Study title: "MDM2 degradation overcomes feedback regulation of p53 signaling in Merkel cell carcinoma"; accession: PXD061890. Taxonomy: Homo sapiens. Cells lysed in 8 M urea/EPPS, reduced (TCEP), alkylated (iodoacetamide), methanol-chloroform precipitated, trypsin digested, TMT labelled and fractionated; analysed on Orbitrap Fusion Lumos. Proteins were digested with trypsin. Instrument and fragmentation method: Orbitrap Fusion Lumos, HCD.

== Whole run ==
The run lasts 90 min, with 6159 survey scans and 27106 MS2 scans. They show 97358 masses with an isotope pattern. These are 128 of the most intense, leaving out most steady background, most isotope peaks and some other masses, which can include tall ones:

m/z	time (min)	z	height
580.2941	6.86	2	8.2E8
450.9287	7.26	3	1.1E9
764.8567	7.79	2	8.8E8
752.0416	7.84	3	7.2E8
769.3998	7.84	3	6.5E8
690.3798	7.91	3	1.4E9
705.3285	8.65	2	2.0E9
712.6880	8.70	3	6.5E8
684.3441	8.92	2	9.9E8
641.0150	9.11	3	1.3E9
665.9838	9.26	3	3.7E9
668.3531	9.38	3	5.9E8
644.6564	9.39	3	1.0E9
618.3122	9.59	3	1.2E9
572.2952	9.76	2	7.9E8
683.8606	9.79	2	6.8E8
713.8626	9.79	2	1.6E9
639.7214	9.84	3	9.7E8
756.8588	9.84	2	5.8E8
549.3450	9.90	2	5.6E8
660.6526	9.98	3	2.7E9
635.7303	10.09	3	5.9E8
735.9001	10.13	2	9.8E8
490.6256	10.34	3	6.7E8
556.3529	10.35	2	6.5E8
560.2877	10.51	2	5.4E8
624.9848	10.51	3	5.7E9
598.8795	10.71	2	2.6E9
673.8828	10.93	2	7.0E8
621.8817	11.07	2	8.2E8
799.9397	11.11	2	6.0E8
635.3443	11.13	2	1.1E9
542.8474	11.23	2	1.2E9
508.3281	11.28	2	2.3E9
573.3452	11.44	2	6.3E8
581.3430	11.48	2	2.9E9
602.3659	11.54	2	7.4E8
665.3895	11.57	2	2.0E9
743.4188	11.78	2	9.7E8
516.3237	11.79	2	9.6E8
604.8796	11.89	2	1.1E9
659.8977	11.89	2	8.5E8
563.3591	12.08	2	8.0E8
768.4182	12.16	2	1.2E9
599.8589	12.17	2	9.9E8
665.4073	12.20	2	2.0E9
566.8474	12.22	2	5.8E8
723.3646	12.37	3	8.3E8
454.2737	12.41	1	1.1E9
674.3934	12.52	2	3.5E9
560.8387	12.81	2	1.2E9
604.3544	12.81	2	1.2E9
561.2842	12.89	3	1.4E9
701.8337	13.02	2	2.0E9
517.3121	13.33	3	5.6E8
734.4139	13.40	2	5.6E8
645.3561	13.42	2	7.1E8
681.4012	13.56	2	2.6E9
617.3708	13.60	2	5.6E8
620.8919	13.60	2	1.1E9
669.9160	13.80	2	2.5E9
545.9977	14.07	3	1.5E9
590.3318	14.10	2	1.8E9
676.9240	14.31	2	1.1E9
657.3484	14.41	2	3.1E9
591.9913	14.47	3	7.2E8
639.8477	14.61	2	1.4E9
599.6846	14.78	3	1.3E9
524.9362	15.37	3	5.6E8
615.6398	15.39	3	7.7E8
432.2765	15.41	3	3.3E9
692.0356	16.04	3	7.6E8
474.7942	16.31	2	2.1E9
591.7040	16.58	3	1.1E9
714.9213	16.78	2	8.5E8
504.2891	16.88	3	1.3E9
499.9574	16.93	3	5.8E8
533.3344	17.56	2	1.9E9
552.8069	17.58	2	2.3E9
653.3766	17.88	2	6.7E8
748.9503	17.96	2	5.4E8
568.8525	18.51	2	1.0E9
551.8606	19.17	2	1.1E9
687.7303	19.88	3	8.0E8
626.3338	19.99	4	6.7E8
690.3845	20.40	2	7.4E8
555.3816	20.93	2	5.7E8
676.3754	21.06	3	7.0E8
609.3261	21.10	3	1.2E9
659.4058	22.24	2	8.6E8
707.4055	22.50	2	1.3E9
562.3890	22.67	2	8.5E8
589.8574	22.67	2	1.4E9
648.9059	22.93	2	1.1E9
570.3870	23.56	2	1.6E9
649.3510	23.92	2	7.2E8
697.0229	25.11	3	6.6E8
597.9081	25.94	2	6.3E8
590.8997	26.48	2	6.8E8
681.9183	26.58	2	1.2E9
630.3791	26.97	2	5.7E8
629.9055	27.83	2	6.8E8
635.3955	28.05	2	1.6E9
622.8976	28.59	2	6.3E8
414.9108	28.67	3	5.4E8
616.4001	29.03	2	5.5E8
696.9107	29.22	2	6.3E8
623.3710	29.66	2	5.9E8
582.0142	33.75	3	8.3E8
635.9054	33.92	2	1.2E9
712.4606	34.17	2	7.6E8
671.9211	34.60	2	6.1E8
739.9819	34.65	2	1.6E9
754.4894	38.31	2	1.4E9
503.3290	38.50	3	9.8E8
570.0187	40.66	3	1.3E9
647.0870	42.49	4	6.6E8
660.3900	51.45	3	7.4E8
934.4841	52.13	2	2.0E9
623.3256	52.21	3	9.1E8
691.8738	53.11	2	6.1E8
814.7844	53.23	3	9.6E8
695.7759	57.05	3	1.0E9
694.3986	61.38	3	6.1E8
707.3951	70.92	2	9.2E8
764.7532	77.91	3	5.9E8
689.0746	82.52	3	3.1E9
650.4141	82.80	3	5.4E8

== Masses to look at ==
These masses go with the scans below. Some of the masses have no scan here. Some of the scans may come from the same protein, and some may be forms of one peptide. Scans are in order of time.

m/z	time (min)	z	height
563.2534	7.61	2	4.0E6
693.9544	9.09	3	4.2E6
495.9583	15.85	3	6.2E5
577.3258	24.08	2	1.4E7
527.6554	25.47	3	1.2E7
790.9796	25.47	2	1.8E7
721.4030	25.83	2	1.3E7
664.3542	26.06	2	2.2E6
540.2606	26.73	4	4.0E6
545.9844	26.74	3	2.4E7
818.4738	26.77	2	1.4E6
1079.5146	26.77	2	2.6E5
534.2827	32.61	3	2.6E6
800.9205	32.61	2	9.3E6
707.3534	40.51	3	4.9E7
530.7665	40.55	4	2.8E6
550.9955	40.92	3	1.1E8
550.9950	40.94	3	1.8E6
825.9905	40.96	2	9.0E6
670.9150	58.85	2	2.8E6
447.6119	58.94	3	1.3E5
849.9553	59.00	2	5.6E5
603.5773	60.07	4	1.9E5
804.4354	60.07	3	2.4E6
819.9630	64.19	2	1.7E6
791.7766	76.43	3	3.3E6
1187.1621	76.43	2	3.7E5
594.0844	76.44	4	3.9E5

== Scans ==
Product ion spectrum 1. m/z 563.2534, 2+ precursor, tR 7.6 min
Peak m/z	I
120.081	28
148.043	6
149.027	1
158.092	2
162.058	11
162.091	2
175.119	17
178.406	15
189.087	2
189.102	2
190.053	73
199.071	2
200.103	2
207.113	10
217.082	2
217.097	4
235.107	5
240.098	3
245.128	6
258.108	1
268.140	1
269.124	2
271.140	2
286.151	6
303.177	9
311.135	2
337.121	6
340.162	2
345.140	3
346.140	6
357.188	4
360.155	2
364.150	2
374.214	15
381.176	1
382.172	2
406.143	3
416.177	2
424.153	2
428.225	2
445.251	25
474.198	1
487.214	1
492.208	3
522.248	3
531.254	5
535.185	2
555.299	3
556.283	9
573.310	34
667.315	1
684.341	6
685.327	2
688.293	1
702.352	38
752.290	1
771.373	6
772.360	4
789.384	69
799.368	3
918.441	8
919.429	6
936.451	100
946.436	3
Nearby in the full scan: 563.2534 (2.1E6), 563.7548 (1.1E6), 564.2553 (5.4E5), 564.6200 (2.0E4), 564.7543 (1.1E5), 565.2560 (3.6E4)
Potential peptides:
  [Acetyl]-M[Oxidation]FSEQAAQR: 99%
Source protein: DNA polymerase delta subunit 2 (POLD2, P49005)
Fragment annotation:
y8: 936.451
b1: 190.053
y7: 789.384
y6: 702.352
y5: 573.310
imm. F: 120.081
y4: 445.251
y1: 175.119
y3: 374.214
a1: 162.058
FS-CO internal: 207.113
y2: 303.177
y5-NH3: 556.283
y8-H2O: 918.441
y2-NH3: 286.151
y6-H2O: 684.341
y8-NH3: 919.429
b2: 337.121
FSE-H2O internal: 346.140
y7-H2O: 771.373
precursor-CH4SO++: 531.254
FS internal: 235.107
y7-NH3: 772.360
FS-H2O internal: 217.097
y3-NH3: 357.188
b3-H2O: 406.143
EQ-H2O internal: 240.098
SEQ internal: 345.140
FSEQ internal: 492.208
y6-NH3: 685.327
b3-CH4SO: 360.155
b3: 424.153
SE-H2O internal: 199.071
y4-NH3: 428.225
SEQA internal: 416.177
SE internal: 217.082
FSE internal: 364.150
y1-NH3: 158.092
QA internal: 200.103
QAA internal: 271.140
b4-H2O: 535.185
SE-CO internal: 189.087
EQ internal: 258.108
b6-CH4SO: 688.293
b6: 752.290

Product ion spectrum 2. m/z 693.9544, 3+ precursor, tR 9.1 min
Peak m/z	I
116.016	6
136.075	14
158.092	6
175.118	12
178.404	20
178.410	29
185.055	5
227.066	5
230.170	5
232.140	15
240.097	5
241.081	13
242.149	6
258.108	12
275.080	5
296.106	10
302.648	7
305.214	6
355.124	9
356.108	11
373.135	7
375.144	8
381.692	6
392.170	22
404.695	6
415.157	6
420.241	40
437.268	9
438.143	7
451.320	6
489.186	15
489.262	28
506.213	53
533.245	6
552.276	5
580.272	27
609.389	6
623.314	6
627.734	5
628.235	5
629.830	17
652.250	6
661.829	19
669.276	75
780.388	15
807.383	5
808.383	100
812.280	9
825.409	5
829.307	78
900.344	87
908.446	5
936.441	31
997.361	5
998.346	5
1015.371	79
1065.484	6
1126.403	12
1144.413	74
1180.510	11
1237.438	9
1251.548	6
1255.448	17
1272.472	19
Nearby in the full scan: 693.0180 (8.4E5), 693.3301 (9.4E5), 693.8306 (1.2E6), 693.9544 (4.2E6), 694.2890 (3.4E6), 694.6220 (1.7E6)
Potential peptides:
  [TMTpro]-DC[Carbamidomethyl]DLQEDAC[Carbamidomethyl]YNC[Carbamidomethyl]GR: 99%
Source protein: CCHC-type zinc finger nucleic acid binding protein (CNBP, P62633)
Fragment annotation:
b4: 808.383
y7: 900.344
y8: 1015.371
y6: 829.307
y5: 669.276
y9: 1144.413
y4: 506.213
b1: 420.241
b5: 936.441
b2: 580.272
y3: 392.170
y10: 1272.472
y10-NH3: 1255.448
y2: 232.140
a4: 780.388
y4-NH3: 489.186
imm. Y: 136.075
y9-H2O: 1126.403
y1: 175.118
QE internal: 258.108
b7: 1180.510
QED-H2O internal: 355.124
y6-NH3: 812.280
y3-NH3: 375.144
QED internal: 373.135
C[Carbamidomethyl]YN internal: 438.143
y5-NH3: 652.250
intact tag: 305.214
y6++: 415.157
b6: 1065.484
b8: 1251.548
y1-NH3: 158.092
LQ internal: 242.149
y8-H2O: 997.361
a5: 908.446
a2: 552.276
y10-H2O++ isotope: 628.235
NC[Carbamidomethyl] internal: 275.080
y10-H2O++: 627.734
y8-NH3: 998.346
QE-H2O internal: 240.097

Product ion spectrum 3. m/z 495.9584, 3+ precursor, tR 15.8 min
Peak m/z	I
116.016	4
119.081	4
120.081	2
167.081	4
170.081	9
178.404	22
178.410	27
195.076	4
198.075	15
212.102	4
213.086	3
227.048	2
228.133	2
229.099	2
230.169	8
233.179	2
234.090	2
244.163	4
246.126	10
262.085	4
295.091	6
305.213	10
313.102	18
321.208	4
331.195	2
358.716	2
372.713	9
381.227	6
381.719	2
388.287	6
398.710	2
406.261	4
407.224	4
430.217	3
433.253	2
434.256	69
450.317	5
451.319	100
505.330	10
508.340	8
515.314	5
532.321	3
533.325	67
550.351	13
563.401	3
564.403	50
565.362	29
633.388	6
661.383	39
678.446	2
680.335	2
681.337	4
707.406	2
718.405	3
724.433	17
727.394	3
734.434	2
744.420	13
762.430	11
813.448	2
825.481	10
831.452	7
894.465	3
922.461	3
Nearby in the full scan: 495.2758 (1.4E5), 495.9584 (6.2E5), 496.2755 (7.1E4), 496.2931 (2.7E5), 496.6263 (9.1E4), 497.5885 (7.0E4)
Potential peptides:
  [TMTpro]-EVQTC[Carbamidomethyl]LK[TMTpro]: 99%
Source protein: TIMELESS-interacting protein (TIPIN, Q9BVW5)
Fragment annotation:
y1: 451.319
b1: 434.256
b2: 533.325
y2: 564.403
b3: 661.383
y3: 724.433
b4-H2O: 744.420
b4: 762.430
intact tag: 305.213
a2: 505.330
y4: 825.481
a3: 633.388
b2-H2O: 515.314
TC[Carbamidomethyl] internal: 262.085
a1: 406.261
b5: 922.461
a5: 894.465
a4: 734.434
TC[Carbamidomethyl]-CO internal: 234.090
y3-NH3: 707.406
VQ internal: 228.133

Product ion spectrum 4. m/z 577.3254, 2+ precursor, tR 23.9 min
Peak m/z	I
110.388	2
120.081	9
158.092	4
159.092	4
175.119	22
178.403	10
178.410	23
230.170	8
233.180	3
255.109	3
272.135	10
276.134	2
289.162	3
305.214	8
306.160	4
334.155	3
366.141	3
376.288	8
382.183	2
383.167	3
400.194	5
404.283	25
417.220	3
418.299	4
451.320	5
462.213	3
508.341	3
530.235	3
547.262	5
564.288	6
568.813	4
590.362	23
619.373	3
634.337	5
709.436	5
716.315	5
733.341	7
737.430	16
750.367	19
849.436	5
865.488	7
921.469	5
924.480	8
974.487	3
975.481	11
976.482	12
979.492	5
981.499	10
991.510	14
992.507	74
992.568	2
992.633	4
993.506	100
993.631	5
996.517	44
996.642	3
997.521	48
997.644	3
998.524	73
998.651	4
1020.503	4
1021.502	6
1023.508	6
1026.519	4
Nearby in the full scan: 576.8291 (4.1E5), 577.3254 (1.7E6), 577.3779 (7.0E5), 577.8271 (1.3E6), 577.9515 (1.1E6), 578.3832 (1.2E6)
Potential peptides: no reliable match

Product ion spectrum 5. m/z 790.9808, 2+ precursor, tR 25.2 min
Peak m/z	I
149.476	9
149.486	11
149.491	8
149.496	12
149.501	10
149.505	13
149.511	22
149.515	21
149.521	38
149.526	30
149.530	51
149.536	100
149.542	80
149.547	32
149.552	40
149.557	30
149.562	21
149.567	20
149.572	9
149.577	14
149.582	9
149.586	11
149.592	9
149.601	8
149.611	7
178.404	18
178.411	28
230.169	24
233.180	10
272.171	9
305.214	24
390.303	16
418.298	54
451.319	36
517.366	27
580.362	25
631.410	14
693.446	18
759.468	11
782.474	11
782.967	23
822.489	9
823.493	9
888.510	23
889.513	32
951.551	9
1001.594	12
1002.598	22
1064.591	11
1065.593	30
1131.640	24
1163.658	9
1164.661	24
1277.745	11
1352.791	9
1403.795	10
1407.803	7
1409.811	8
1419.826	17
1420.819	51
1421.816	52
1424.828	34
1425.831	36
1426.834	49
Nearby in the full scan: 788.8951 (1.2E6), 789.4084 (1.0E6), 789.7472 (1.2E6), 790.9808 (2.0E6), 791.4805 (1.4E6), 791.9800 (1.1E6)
Potential peptides:
  [TMTpro]-LVNQEIEK[TMTpro]: 99%
Source protein: KH domain-containing, RNA-binding, signal transduction-associated protein 3 (KHDRBS3, O75525)
Fragment annotation:
b1: 418.298
y1: 451.319
b2: 517.366
y2: 580.362
intact tag: 305.214
b5: 888.510
y3: 693.446
a1: 390.303
b3: 631.410
b6: 1001.594
y6: 1064.591
b4: 759.468
y7: 1163.658
y4: 822.489

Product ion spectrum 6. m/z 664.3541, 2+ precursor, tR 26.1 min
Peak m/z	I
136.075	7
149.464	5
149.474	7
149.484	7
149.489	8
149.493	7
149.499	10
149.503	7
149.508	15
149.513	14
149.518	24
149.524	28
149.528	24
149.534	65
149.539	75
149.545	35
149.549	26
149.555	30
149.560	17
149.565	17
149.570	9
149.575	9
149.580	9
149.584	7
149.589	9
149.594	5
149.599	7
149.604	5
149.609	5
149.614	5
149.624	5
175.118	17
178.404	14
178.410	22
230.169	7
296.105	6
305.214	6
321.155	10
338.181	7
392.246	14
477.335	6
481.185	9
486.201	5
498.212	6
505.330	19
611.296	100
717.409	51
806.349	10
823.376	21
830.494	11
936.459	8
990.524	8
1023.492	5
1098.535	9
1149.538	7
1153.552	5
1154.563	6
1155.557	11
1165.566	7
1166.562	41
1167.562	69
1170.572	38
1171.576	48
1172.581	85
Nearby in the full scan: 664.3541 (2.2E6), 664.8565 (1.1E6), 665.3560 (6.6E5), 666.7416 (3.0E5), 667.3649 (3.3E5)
Potential peptides:
  [TMTpro]-SLPDIC[Carbamidomethyl]YR: 99%
Source protein: CCHC-type zinc finger nucleic acid binding protein (CNBP, P62633)
Fragment annotation:
y4: 611.296
b4: 717.409
y6: 823.376
b2: 505.330
y1: 175.118
b1: 392.246
b5: 830.494
y6-NH3: 806.349
y2-NH3: 321.155
y3-NH3: 481.185
b6: 990.524
y7: 936.459
imm. Y: 136.075
y2: 338.181
intact tag: 305.214
y3: 498.212
a2: 477.335
PDIC[Carbamidomethyl] internal: 486.201

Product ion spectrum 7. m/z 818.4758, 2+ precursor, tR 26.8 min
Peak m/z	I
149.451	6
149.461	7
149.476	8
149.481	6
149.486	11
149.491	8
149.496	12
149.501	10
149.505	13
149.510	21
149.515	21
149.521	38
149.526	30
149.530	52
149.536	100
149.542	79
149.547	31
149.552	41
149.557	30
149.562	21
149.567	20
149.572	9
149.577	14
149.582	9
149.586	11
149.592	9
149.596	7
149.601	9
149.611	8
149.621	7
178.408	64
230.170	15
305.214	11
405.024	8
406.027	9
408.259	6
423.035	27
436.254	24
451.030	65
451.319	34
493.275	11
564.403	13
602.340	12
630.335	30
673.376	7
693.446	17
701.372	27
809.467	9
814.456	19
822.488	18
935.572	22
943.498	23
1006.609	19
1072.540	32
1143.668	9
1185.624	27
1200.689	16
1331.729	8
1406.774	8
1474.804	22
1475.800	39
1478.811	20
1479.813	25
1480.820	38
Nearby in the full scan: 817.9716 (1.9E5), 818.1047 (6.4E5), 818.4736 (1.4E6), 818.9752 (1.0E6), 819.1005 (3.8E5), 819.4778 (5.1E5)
Potential peptides:
  [TMTpro]-MGHALEEIK[TMTpro]: 99%
Source protein: KH domain-containing, RNA-binding, signal transduction-associated protein 3 (KHDRBS3, O75525)
Fragment annotation:
y1: 451.319
b7: 1072.540
b3: 630.335
b4: 701.372
b8: 1185.624
b1: 436.254
b6: 943.498
y5: 935.572
y6: 1006.609
b5: 814.456
y4: 822.488
y3: 693.446
y8: 1200.689
y2: 564.403
a3: 602.340
b2: 493.275
intact tag: 305.214
precursor-H2O++: 809.467
y7: 1143.668
a4: 673.376
a1: 408.259

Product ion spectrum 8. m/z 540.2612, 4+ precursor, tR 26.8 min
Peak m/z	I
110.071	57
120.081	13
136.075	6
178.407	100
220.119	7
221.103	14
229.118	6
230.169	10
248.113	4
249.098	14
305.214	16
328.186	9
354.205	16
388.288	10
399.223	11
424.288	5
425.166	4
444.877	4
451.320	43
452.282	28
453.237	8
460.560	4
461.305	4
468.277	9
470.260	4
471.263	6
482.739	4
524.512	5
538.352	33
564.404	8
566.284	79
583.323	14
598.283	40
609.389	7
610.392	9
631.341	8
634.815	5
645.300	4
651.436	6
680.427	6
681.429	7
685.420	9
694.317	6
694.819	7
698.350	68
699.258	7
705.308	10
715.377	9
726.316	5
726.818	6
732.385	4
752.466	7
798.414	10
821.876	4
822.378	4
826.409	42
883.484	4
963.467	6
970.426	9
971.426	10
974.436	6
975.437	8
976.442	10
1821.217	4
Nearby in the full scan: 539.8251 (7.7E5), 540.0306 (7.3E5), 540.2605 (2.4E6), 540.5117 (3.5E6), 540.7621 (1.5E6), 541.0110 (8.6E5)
Potential peptides:
  [TMTpro]-FMDQHPEM[Oxidation]DFSK[TMTpro] with a sodium ion in place of a proton (+21.982 Da); the site is not settled: 90%
Source protein: Nuclear migration protein nudC (NUDC, Q9Y266)
Fragment annotation:
y7-CH4SO++: 566.284
b3: 698.350
imm. H: 110.071
y1: 451.320
b4: 826.409
y7++: 598.283
y2: 538.352
b1: 452.282
intact tag: 305.214
b2: 583.323
imm. F: 120.081
a4: 798.414
y3: 685.420
b5: 963.467
a1: 424.288
y8+++: 444.877

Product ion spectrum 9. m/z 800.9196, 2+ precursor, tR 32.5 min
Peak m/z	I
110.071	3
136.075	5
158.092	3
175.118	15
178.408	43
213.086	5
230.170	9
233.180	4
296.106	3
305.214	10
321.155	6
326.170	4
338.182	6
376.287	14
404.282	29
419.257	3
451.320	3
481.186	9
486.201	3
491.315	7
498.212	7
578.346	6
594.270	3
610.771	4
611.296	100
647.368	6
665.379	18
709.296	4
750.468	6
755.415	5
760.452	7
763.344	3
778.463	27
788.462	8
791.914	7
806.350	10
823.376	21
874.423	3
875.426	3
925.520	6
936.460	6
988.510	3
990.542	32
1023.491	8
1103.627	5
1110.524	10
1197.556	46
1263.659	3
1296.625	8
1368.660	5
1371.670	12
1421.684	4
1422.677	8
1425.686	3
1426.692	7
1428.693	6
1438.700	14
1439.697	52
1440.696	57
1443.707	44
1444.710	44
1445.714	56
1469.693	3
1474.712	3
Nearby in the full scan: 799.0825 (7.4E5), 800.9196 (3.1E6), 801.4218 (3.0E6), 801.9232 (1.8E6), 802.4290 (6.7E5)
Against scan 6, this peptide measures about 273.13 Da heavier. Shared peaks include that scan's y1, y2, y3, y4, y6 and y7. Shifted by that mass: scan 6's b1 to 665.379 (b4 here), b2 to 778.463 (b5 here), b4 to 990.542 (b7 here), b5 to 1103.627 (b8 here), b6 to 1263.659 (b9 here).
Potential peptides:
  [TMTpro]-VSSSLPDIC[Carbamidomethyl]YR: 99%
Source protein: CCHC-type zinc finger nucleic acid binding protein (CNBP, P62633)
Fragment annotation:
y4: 611.296
y10: 1197.556
b7: 990.542
b1: 404.282
b5: 778.463
y6: 823.376
b4: 665.379
y1: 175.118
a1: 376.287
y6-NH3: 806.350
intact tag: 305.214
y9: 1110.524
y3-NH3: 481.186
y8: 1023.491
b5-H2O: 760.452
y3: 498.212
b2: 491.315
precursor-H2O++: 791.914
y2: 338.182
b3: 578.346
b4-H2O: 647.368
y7: 936.460
a5: 750.468
y2-NH3: 321.155
PD internal: 213.086
b8: 1103.627
imm. Y: 136.075
LPD internal: 326.170
y5-NH3: 709.296
b9: 1263.659
y1-NH3: 158.092
PDIC[Carbamidomethyl] internal: 486.201
y4-NH3: 594.270

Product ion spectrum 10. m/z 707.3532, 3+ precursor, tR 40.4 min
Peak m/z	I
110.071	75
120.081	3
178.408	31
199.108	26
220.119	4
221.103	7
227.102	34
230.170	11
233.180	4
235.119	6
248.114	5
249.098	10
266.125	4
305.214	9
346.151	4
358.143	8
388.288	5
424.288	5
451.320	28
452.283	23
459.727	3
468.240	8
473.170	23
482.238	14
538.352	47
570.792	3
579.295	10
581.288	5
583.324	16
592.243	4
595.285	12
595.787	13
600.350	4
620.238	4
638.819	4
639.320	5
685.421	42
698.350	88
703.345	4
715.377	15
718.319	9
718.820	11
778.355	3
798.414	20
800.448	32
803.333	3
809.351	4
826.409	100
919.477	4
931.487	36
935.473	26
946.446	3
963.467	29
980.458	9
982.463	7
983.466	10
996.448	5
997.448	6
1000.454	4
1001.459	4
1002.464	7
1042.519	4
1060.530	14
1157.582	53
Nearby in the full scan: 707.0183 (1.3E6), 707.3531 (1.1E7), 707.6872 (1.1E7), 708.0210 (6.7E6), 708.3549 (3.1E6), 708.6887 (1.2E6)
Compared with scan 8, this peptide measures about 37.98 Da lighter. Shared peaks include that scan's b1, b2, b3, b4, b5, y1, y2 and y3. Moved by the same mass, divided by the ion's charge: scan 8's y7++ to 579.295.
Potential peptides:
  [TMTpro]-FMDQHPEMDFSK[TMTpro]: 99%
Source protein: Nuclear migration protein nudC (NUDC, Q9Y266)
Fragment annotation:
b4: 826.409
b3: 698.350
imm. H: 110.071
y7: 1157.582
y2: 538.352
y3: 685.421
y5: 931.487
PE internal: 227.102
y4: 800.448
b5: 963.467
y1: 451.320
PE-CO internal: 199.108
a5: 935.473
PEMD internal: 473.170
b1: 452.283
a4: 798.414
b2: 583.324
b5++: 482.238
b6: 1060.530
b7++ isotope: 595.787
b7++: 595.285
b9++ isotope: 718.820
y7++: 579.295
b9++: 718.319
intact tag: 305.214
PEM internal: 358.143
HP internal: 235.119
a1: 424.288
y8-H2O++ isotope: 639.320
y9-NH3++: 703.345
b6-H2O: 1042.519
y8-H2O++: 638.819
PEMDF internal: 620.238
QH internal: 266.125
imm. F: 120.081
b5-NH3: 946.446

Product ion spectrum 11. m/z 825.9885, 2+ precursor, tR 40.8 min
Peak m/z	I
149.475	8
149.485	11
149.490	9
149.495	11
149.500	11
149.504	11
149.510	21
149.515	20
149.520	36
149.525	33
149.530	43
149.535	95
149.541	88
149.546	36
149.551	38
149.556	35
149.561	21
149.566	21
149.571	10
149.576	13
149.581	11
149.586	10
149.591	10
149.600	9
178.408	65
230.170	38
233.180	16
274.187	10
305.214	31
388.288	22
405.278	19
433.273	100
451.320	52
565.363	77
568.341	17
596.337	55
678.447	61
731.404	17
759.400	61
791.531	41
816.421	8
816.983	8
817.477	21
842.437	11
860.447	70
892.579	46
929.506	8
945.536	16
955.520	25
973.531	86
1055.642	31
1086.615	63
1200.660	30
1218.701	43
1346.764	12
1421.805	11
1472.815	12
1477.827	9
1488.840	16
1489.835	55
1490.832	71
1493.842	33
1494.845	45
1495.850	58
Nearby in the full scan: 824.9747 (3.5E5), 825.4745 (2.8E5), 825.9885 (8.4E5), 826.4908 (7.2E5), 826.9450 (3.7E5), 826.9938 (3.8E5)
Potential peptides:
  [TMTpro]-QYYTLLNK[TMTpro]: 99%
Source protein: Ras GTPase-activating protein-binding protein 2 (G3BP2, Q9UN86)
Fragment annotation:
b1: 433.273
b5: 973.531
y2: 565.363
b4: 860.447
b6: 1086.615
y3: 678.447
b3: 759.400
b2: 596.337
y1: 451.320
y5: 892.579
y7: 1218.701
y4: 791.531
y6: 1055.642
intact tag: 305.214
b7: 1200.660
b5-H2O: 955.520
precursor-NH3++: 817.477
a1: 405.278
a3: 731.404
a2: 568.341
a5: 945.536
b4-H2O: 842.437
precursor-H2O++: 816.983

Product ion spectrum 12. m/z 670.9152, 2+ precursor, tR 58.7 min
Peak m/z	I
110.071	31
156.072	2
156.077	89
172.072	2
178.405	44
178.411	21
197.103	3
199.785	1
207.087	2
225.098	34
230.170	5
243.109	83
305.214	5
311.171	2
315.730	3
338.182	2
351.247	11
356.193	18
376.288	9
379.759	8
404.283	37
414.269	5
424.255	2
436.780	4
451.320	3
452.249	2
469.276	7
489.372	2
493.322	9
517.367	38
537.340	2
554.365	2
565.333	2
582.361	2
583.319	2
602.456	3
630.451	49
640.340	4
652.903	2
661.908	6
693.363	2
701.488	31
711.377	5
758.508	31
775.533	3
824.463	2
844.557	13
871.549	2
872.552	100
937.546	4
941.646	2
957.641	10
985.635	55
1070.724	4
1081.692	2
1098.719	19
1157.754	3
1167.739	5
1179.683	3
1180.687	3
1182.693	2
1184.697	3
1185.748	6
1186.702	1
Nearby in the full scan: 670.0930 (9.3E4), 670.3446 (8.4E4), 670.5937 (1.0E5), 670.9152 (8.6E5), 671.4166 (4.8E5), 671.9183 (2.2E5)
Potential peptides:
  [TMTpro]-VILAGNLLSH: 99%
Source protein: DNA polymerase delta subunit 2 (POLD2, P49005)
Fragment annotation:
b6: 872.552
y1: 156.077
y2: 243.109
b7: 985.635
b3: 630.451
b2: 517.367
b1: 404.283
y2-H2O: 225.098
b5: 758.508
b4: 701.488
imm. H: 110.071
b8: 1098.719
y3: 356.193
a6: 844.557
a7: 957.641
a1: 376.288
y4: 469.276
precursor-H2O++: 661.908
b9: 1185.748
intact tag: 305.214
b9-H2O: 1167.739
y7: 711.377
y6: 640.340
y9: 937.546
a8: 1070.724
a9: 1157.754
a3: 602.456
y8: 824.463
GN internal: 172.072
a2: 489.372
y3-H2O: 338.182
y5: 583.319
b8-NH3: 1081.692
y7-H2O: 693.363

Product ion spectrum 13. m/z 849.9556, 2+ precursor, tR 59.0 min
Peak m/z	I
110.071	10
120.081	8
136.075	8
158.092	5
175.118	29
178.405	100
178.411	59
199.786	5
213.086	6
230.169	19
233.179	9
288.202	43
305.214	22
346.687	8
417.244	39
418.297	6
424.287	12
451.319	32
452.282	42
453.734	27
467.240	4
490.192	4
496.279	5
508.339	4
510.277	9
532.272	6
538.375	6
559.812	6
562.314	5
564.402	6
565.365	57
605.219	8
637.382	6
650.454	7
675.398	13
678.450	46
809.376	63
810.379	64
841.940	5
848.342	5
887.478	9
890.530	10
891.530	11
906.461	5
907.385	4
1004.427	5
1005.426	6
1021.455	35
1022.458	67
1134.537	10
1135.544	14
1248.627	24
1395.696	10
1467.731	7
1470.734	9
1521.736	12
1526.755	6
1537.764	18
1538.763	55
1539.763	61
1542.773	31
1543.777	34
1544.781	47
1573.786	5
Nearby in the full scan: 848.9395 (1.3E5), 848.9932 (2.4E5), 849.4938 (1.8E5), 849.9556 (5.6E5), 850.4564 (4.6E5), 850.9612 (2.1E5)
Potential peptides:
  [TMTpro]-FLIPDYNDEIR: 99%
Source protein: KH domain-containing, RNA-binding, signal transduction-associated protein 3 (KHDRBS3, O75525)
Fragment annotation:
y6 isotope: 810.379
y6: 809.376
b2: 565.365
b3: 678.450
y2: 288.202
b1: 452.282
y3: 417.244
y8: 1021.455
y1: 175.118
intact tag: 305.214
y9 isotope: 1135.544
a1: 424.287
b5 isotope: 891.530
b5: 890.530
y9: 1134.537
imm. Y: 136.075
PDYND internal: 605.219
imm. F: 120.081
a3: 650.454
y8-NH3 isotope: 1005.426
y4: 532.272
y8-NH3: 1004.427
y1-NH3: 158.092
y7-NH3: 907.385
PDYN internal: 490.192

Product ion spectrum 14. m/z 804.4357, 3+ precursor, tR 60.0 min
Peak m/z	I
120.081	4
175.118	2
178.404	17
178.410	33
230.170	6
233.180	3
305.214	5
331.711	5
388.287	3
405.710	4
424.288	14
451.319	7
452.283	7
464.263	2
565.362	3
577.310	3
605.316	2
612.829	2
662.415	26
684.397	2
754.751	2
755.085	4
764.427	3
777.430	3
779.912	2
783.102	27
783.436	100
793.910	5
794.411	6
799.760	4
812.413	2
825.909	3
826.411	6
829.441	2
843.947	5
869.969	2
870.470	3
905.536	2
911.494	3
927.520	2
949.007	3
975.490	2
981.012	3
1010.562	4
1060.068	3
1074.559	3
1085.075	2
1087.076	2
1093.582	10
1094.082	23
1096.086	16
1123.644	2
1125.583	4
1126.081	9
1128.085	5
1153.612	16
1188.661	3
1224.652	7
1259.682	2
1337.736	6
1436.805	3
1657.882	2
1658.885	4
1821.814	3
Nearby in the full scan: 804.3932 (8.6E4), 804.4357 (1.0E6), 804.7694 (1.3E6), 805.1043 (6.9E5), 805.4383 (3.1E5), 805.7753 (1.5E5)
Potential peptides:
  [TMTpro]-FM[Oxidation]QTFVLAPEGSVPNK[TMTpro] and a sodium ion in place of a proton (+21.982 Da), position not fixed by the fragments: 90%
Source protein: Ras GTPase-activating protein-binding protein 2 (G3BP2, Q9UN86)
Fragment annotation:
y12-H2O++: 783.436
precursor-CH4SO+++: 783.102
y3: 662.415
y8: 1153.612
a1: 424.288
b1: 452.283
y1: 451.319
y9: 1224.652
y10: 1337.736
intact tag: 305.214
y3++: 331.711
b6-CH4SO: 1010.562
imm. F: 120.081
y2: 565.362
y8++: 577.310
b6: 1074.559
b5-CH4SO: 911.494
y11: 1436.805
b4-CH4SO: 764.427
y6: 905.536
b5: 975.490
y9++: 612.829
b7-CH4SO: 1123.644

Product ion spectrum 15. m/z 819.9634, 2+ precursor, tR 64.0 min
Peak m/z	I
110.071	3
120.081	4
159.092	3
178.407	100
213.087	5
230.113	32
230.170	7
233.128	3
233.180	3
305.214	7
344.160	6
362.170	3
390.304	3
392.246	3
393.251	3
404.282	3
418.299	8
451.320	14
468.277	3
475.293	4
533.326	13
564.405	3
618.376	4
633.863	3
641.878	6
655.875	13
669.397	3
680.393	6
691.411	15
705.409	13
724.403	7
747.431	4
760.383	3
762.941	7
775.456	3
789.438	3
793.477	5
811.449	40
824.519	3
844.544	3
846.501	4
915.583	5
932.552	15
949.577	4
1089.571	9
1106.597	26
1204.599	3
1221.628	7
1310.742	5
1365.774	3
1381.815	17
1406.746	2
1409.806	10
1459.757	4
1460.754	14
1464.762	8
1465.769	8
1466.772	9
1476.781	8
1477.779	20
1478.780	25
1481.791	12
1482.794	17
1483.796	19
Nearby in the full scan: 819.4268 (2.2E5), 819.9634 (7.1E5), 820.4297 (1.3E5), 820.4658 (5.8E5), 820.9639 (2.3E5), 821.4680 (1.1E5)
Potential peptides:
  [TMTpro]-LDFLRPYTVPN: 99%
Source protein: Proteasome subunit beta type-7 (PSMB7, Q99436)
Fragment annotation:
precursor-NH3++: 811.449
y2: 230.113
y9: 1106.597
a9: 1381.815
b5-NH3: 932.552
b9++: 705.409
b2: 533.326
b8++: 655.875
b9: 1409.806
y9-NH3: 1089.571
b1: 418.299
y10: 1221.628
intact tag: 305.214
b3: 680.393
PYT-H2O internal: 344.160
y2-NH3: 213.087
b4: 793.477
b8: 1310.742
imm. F: 120.081
b5++: 475.293
b5: 949.577
y10-NH3: 1204.599
a1: 390.304
PYT internal: 362.170

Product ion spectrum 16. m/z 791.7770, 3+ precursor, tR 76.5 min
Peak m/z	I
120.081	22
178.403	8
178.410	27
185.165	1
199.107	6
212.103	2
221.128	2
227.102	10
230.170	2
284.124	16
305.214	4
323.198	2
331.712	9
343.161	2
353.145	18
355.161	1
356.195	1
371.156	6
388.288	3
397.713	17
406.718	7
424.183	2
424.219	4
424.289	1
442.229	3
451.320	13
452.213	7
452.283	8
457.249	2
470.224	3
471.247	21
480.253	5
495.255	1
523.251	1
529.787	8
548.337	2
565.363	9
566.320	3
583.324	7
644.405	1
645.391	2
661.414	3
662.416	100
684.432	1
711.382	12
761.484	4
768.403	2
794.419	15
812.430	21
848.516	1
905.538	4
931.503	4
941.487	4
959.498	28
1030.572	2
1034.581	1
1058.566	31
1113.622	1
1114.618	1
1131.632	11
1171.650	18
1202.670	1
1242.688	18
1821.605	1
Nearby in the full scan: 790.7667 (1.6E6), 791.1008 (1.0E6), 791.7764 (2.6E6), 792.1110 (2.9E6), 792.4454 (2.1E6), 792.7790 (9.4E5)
Relative to scan 14, this peptide measures about 37.98 Da lighter. Recurring here: that scan's b1, y1, y2, y3, y3++ and y6.
Potential peptides:
  [TMTpro]-FMQTFVLAPEGSVPNK[TMTpro]: 99%
Source protein: Ras GTPase-activating protein-binding protein 2 (G3BP2, Q9UN86)
Fragment annotation:
y3: 662.416
b6: 1058.566
b5: 959.498
imm. F: 120.081
b4: 812.430
b7: 1171.650
b8: 1242.688
PEG internal: 284.124
b4-H2O: 794.419
y1: 451.320
b3: 711.382
y8: 1131.632
PE internal: 227.102
y2: 565.363
y3++: 331.712
b1: 452.283
b2: 583.324
PEGS internal: 371.156
PE-CO internal: 199.107
b5-H2O: 941.487
y6: 905.538
intact tag: 305.214
a5: 931.503
y4: 761.484
PEGSV internal: 470.224
y8++: 566.320
a6: 1030.572
PN internal: 212.103
y2-NH3: 548.337
y3-NH3: 645.391
y3-NH3++: 323.198
y5: 848.516
y7: 1034.581
y3-H2O: 644.405
y8-H2O isotope: 1114.618
y9: 1202.670
APEG internal: 355.161
a1: 424.289
y8-H2O: 1113.622

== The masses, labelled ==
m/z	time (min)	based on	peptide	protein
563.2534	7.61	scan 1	[Acetyl]-M[Oxidation]FSEQAAQR	POLD2
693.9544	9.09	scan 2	[TMTpro]-DC[Carbamidomethyl]DLQEDAC[Carbamidomethyl]YNC[Carbamidomethyl]GR	CNBP
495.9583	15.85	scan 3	[TMTpro]-EVQTC[Carbamidomethyl]LK[TMTpro]	TIPIN
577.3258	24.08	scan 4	unknown	-
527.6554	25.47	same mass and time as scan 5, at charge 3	[TMTpro]-LVNQEIEK[TMTpro]	KHDRBS3
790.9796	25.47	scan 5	[TMTpro]-LVNQEIEK[TMTpro]	KHDRBS3
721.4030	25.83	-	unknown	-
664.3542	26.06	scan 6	[TMTpro]-SLPDIC[Carbamidomethyl]YR	CNBP
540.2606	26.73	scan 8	[TMTpro]-FMDQHPEM[Oxidation]DFSK[TMTpro] with a sodium ion in place of a proton (+21.982 Da) (unlocalised)	NUDC
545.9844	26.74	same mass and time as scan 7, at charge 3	[TMTpro]-MGHALEEIK[TMTpro]	KHDRBS3
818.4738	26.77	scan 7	[TMTpro]-MGHALEEIK[TMTpro]	KHDRBS3
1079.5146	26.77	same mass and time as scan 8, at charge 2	[TMTpro]-FMDQHPEM[Oxidation]DFSK[TMTpro] + a sodium ion in place of a proton (+21.982 Da) (site open)	NUDC
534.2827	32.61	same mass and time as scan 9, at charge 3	[TMTpro]-VSSSLPDIC[Carbamidomethyl]YR	CNBP
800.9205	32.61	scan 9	[TMTpro]-VSSSLPDIC[Carbamidomethyl]YR	CNBP
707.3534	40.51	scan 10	[TMTpro]-FMDQHPEMDFSK[TMTpro]	NUDC
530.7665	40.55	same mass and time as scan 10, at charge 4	[TMTpro]-FMDQHPEMDFSK[TMTpro]	NUDC
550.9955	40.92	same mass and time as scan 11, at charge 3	[TMTpro]-QYYTLLNK[TMTpro]	G3BP2
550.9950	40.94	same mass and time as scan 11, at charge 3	[TMTpro]-QYYTLLNK[TMTpro]	G3BP2
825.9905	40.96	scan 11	[TMTpro]-QYYTLLNK[TMTpro]	G3BP2
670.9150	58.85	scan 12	[TMTpro]-VILAGNLLSH	POLD2
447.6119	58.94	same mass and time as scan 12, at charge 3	[TMTpro]-VILAGNLLSH	POLD2
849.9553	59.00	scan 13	[TMTpro]-FLIPDYNDEIR	KHDRBS3
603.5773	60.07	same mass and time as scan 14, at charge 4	[TMTpro]-FM[Oxidation]QTFVLAPEGSVPNK[TMTpro], carrying a sodium ion in place of a proton (+21.982 Da) at an undetermined site	G3BP2
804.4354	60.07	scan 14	[TMTpro]-FM[Oxidation]QTFVLAPEGSVPNK[TMTpro] and a sodium ion in place of a proton (+21.982 Da), position not fixed by the fragments	G3BP2
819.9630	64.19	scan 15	[TMTpro]-LDFLRPYTVPN	PSMB7
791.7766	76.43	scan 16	[TMTpro]-FMQTFVLAPEGSVPNK[TMTpro]	G3BP2
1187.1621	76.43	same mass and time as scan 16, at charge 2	[TMTpro]-FMQTFVLAPEGSVPNK[TMTpro]	G3BP2
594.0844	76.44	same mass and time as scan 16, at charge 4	[TMTpro]-FMQTFVLAPEGSVPNK[TMTpro]	G3BP2

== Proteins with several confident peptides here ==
- Scans 1 and 12: 2 peptides of DNA polymerase delta subunit 2 (POLD2, P49005). These scans cover residues 1-9 and 241-250 of its 469 residues.
- Scans 2, 6 and 9: 3 peptides of CCHC-type zinc finger nucleic acid binding protein (CNBP, P62633). These scans cover residues 46-56 and 66-79 of its 177 residues.
- Scans 5, 7 and 13: 3 peptides of KH domain-containing, RNA-binding, signal transduction-associated protein 3 (KHDRBS3, O75525). These scans cover residues 26-33, 144-152 and 154-164 of its 346 residues.
- Scans 11, 14 and 16: 2 peptides of Ras GTPase-activating protein-binding protein 2 (G3BP2, Q9UN86). These scans cover residues 18-25 and 108-123 of its 482 residues.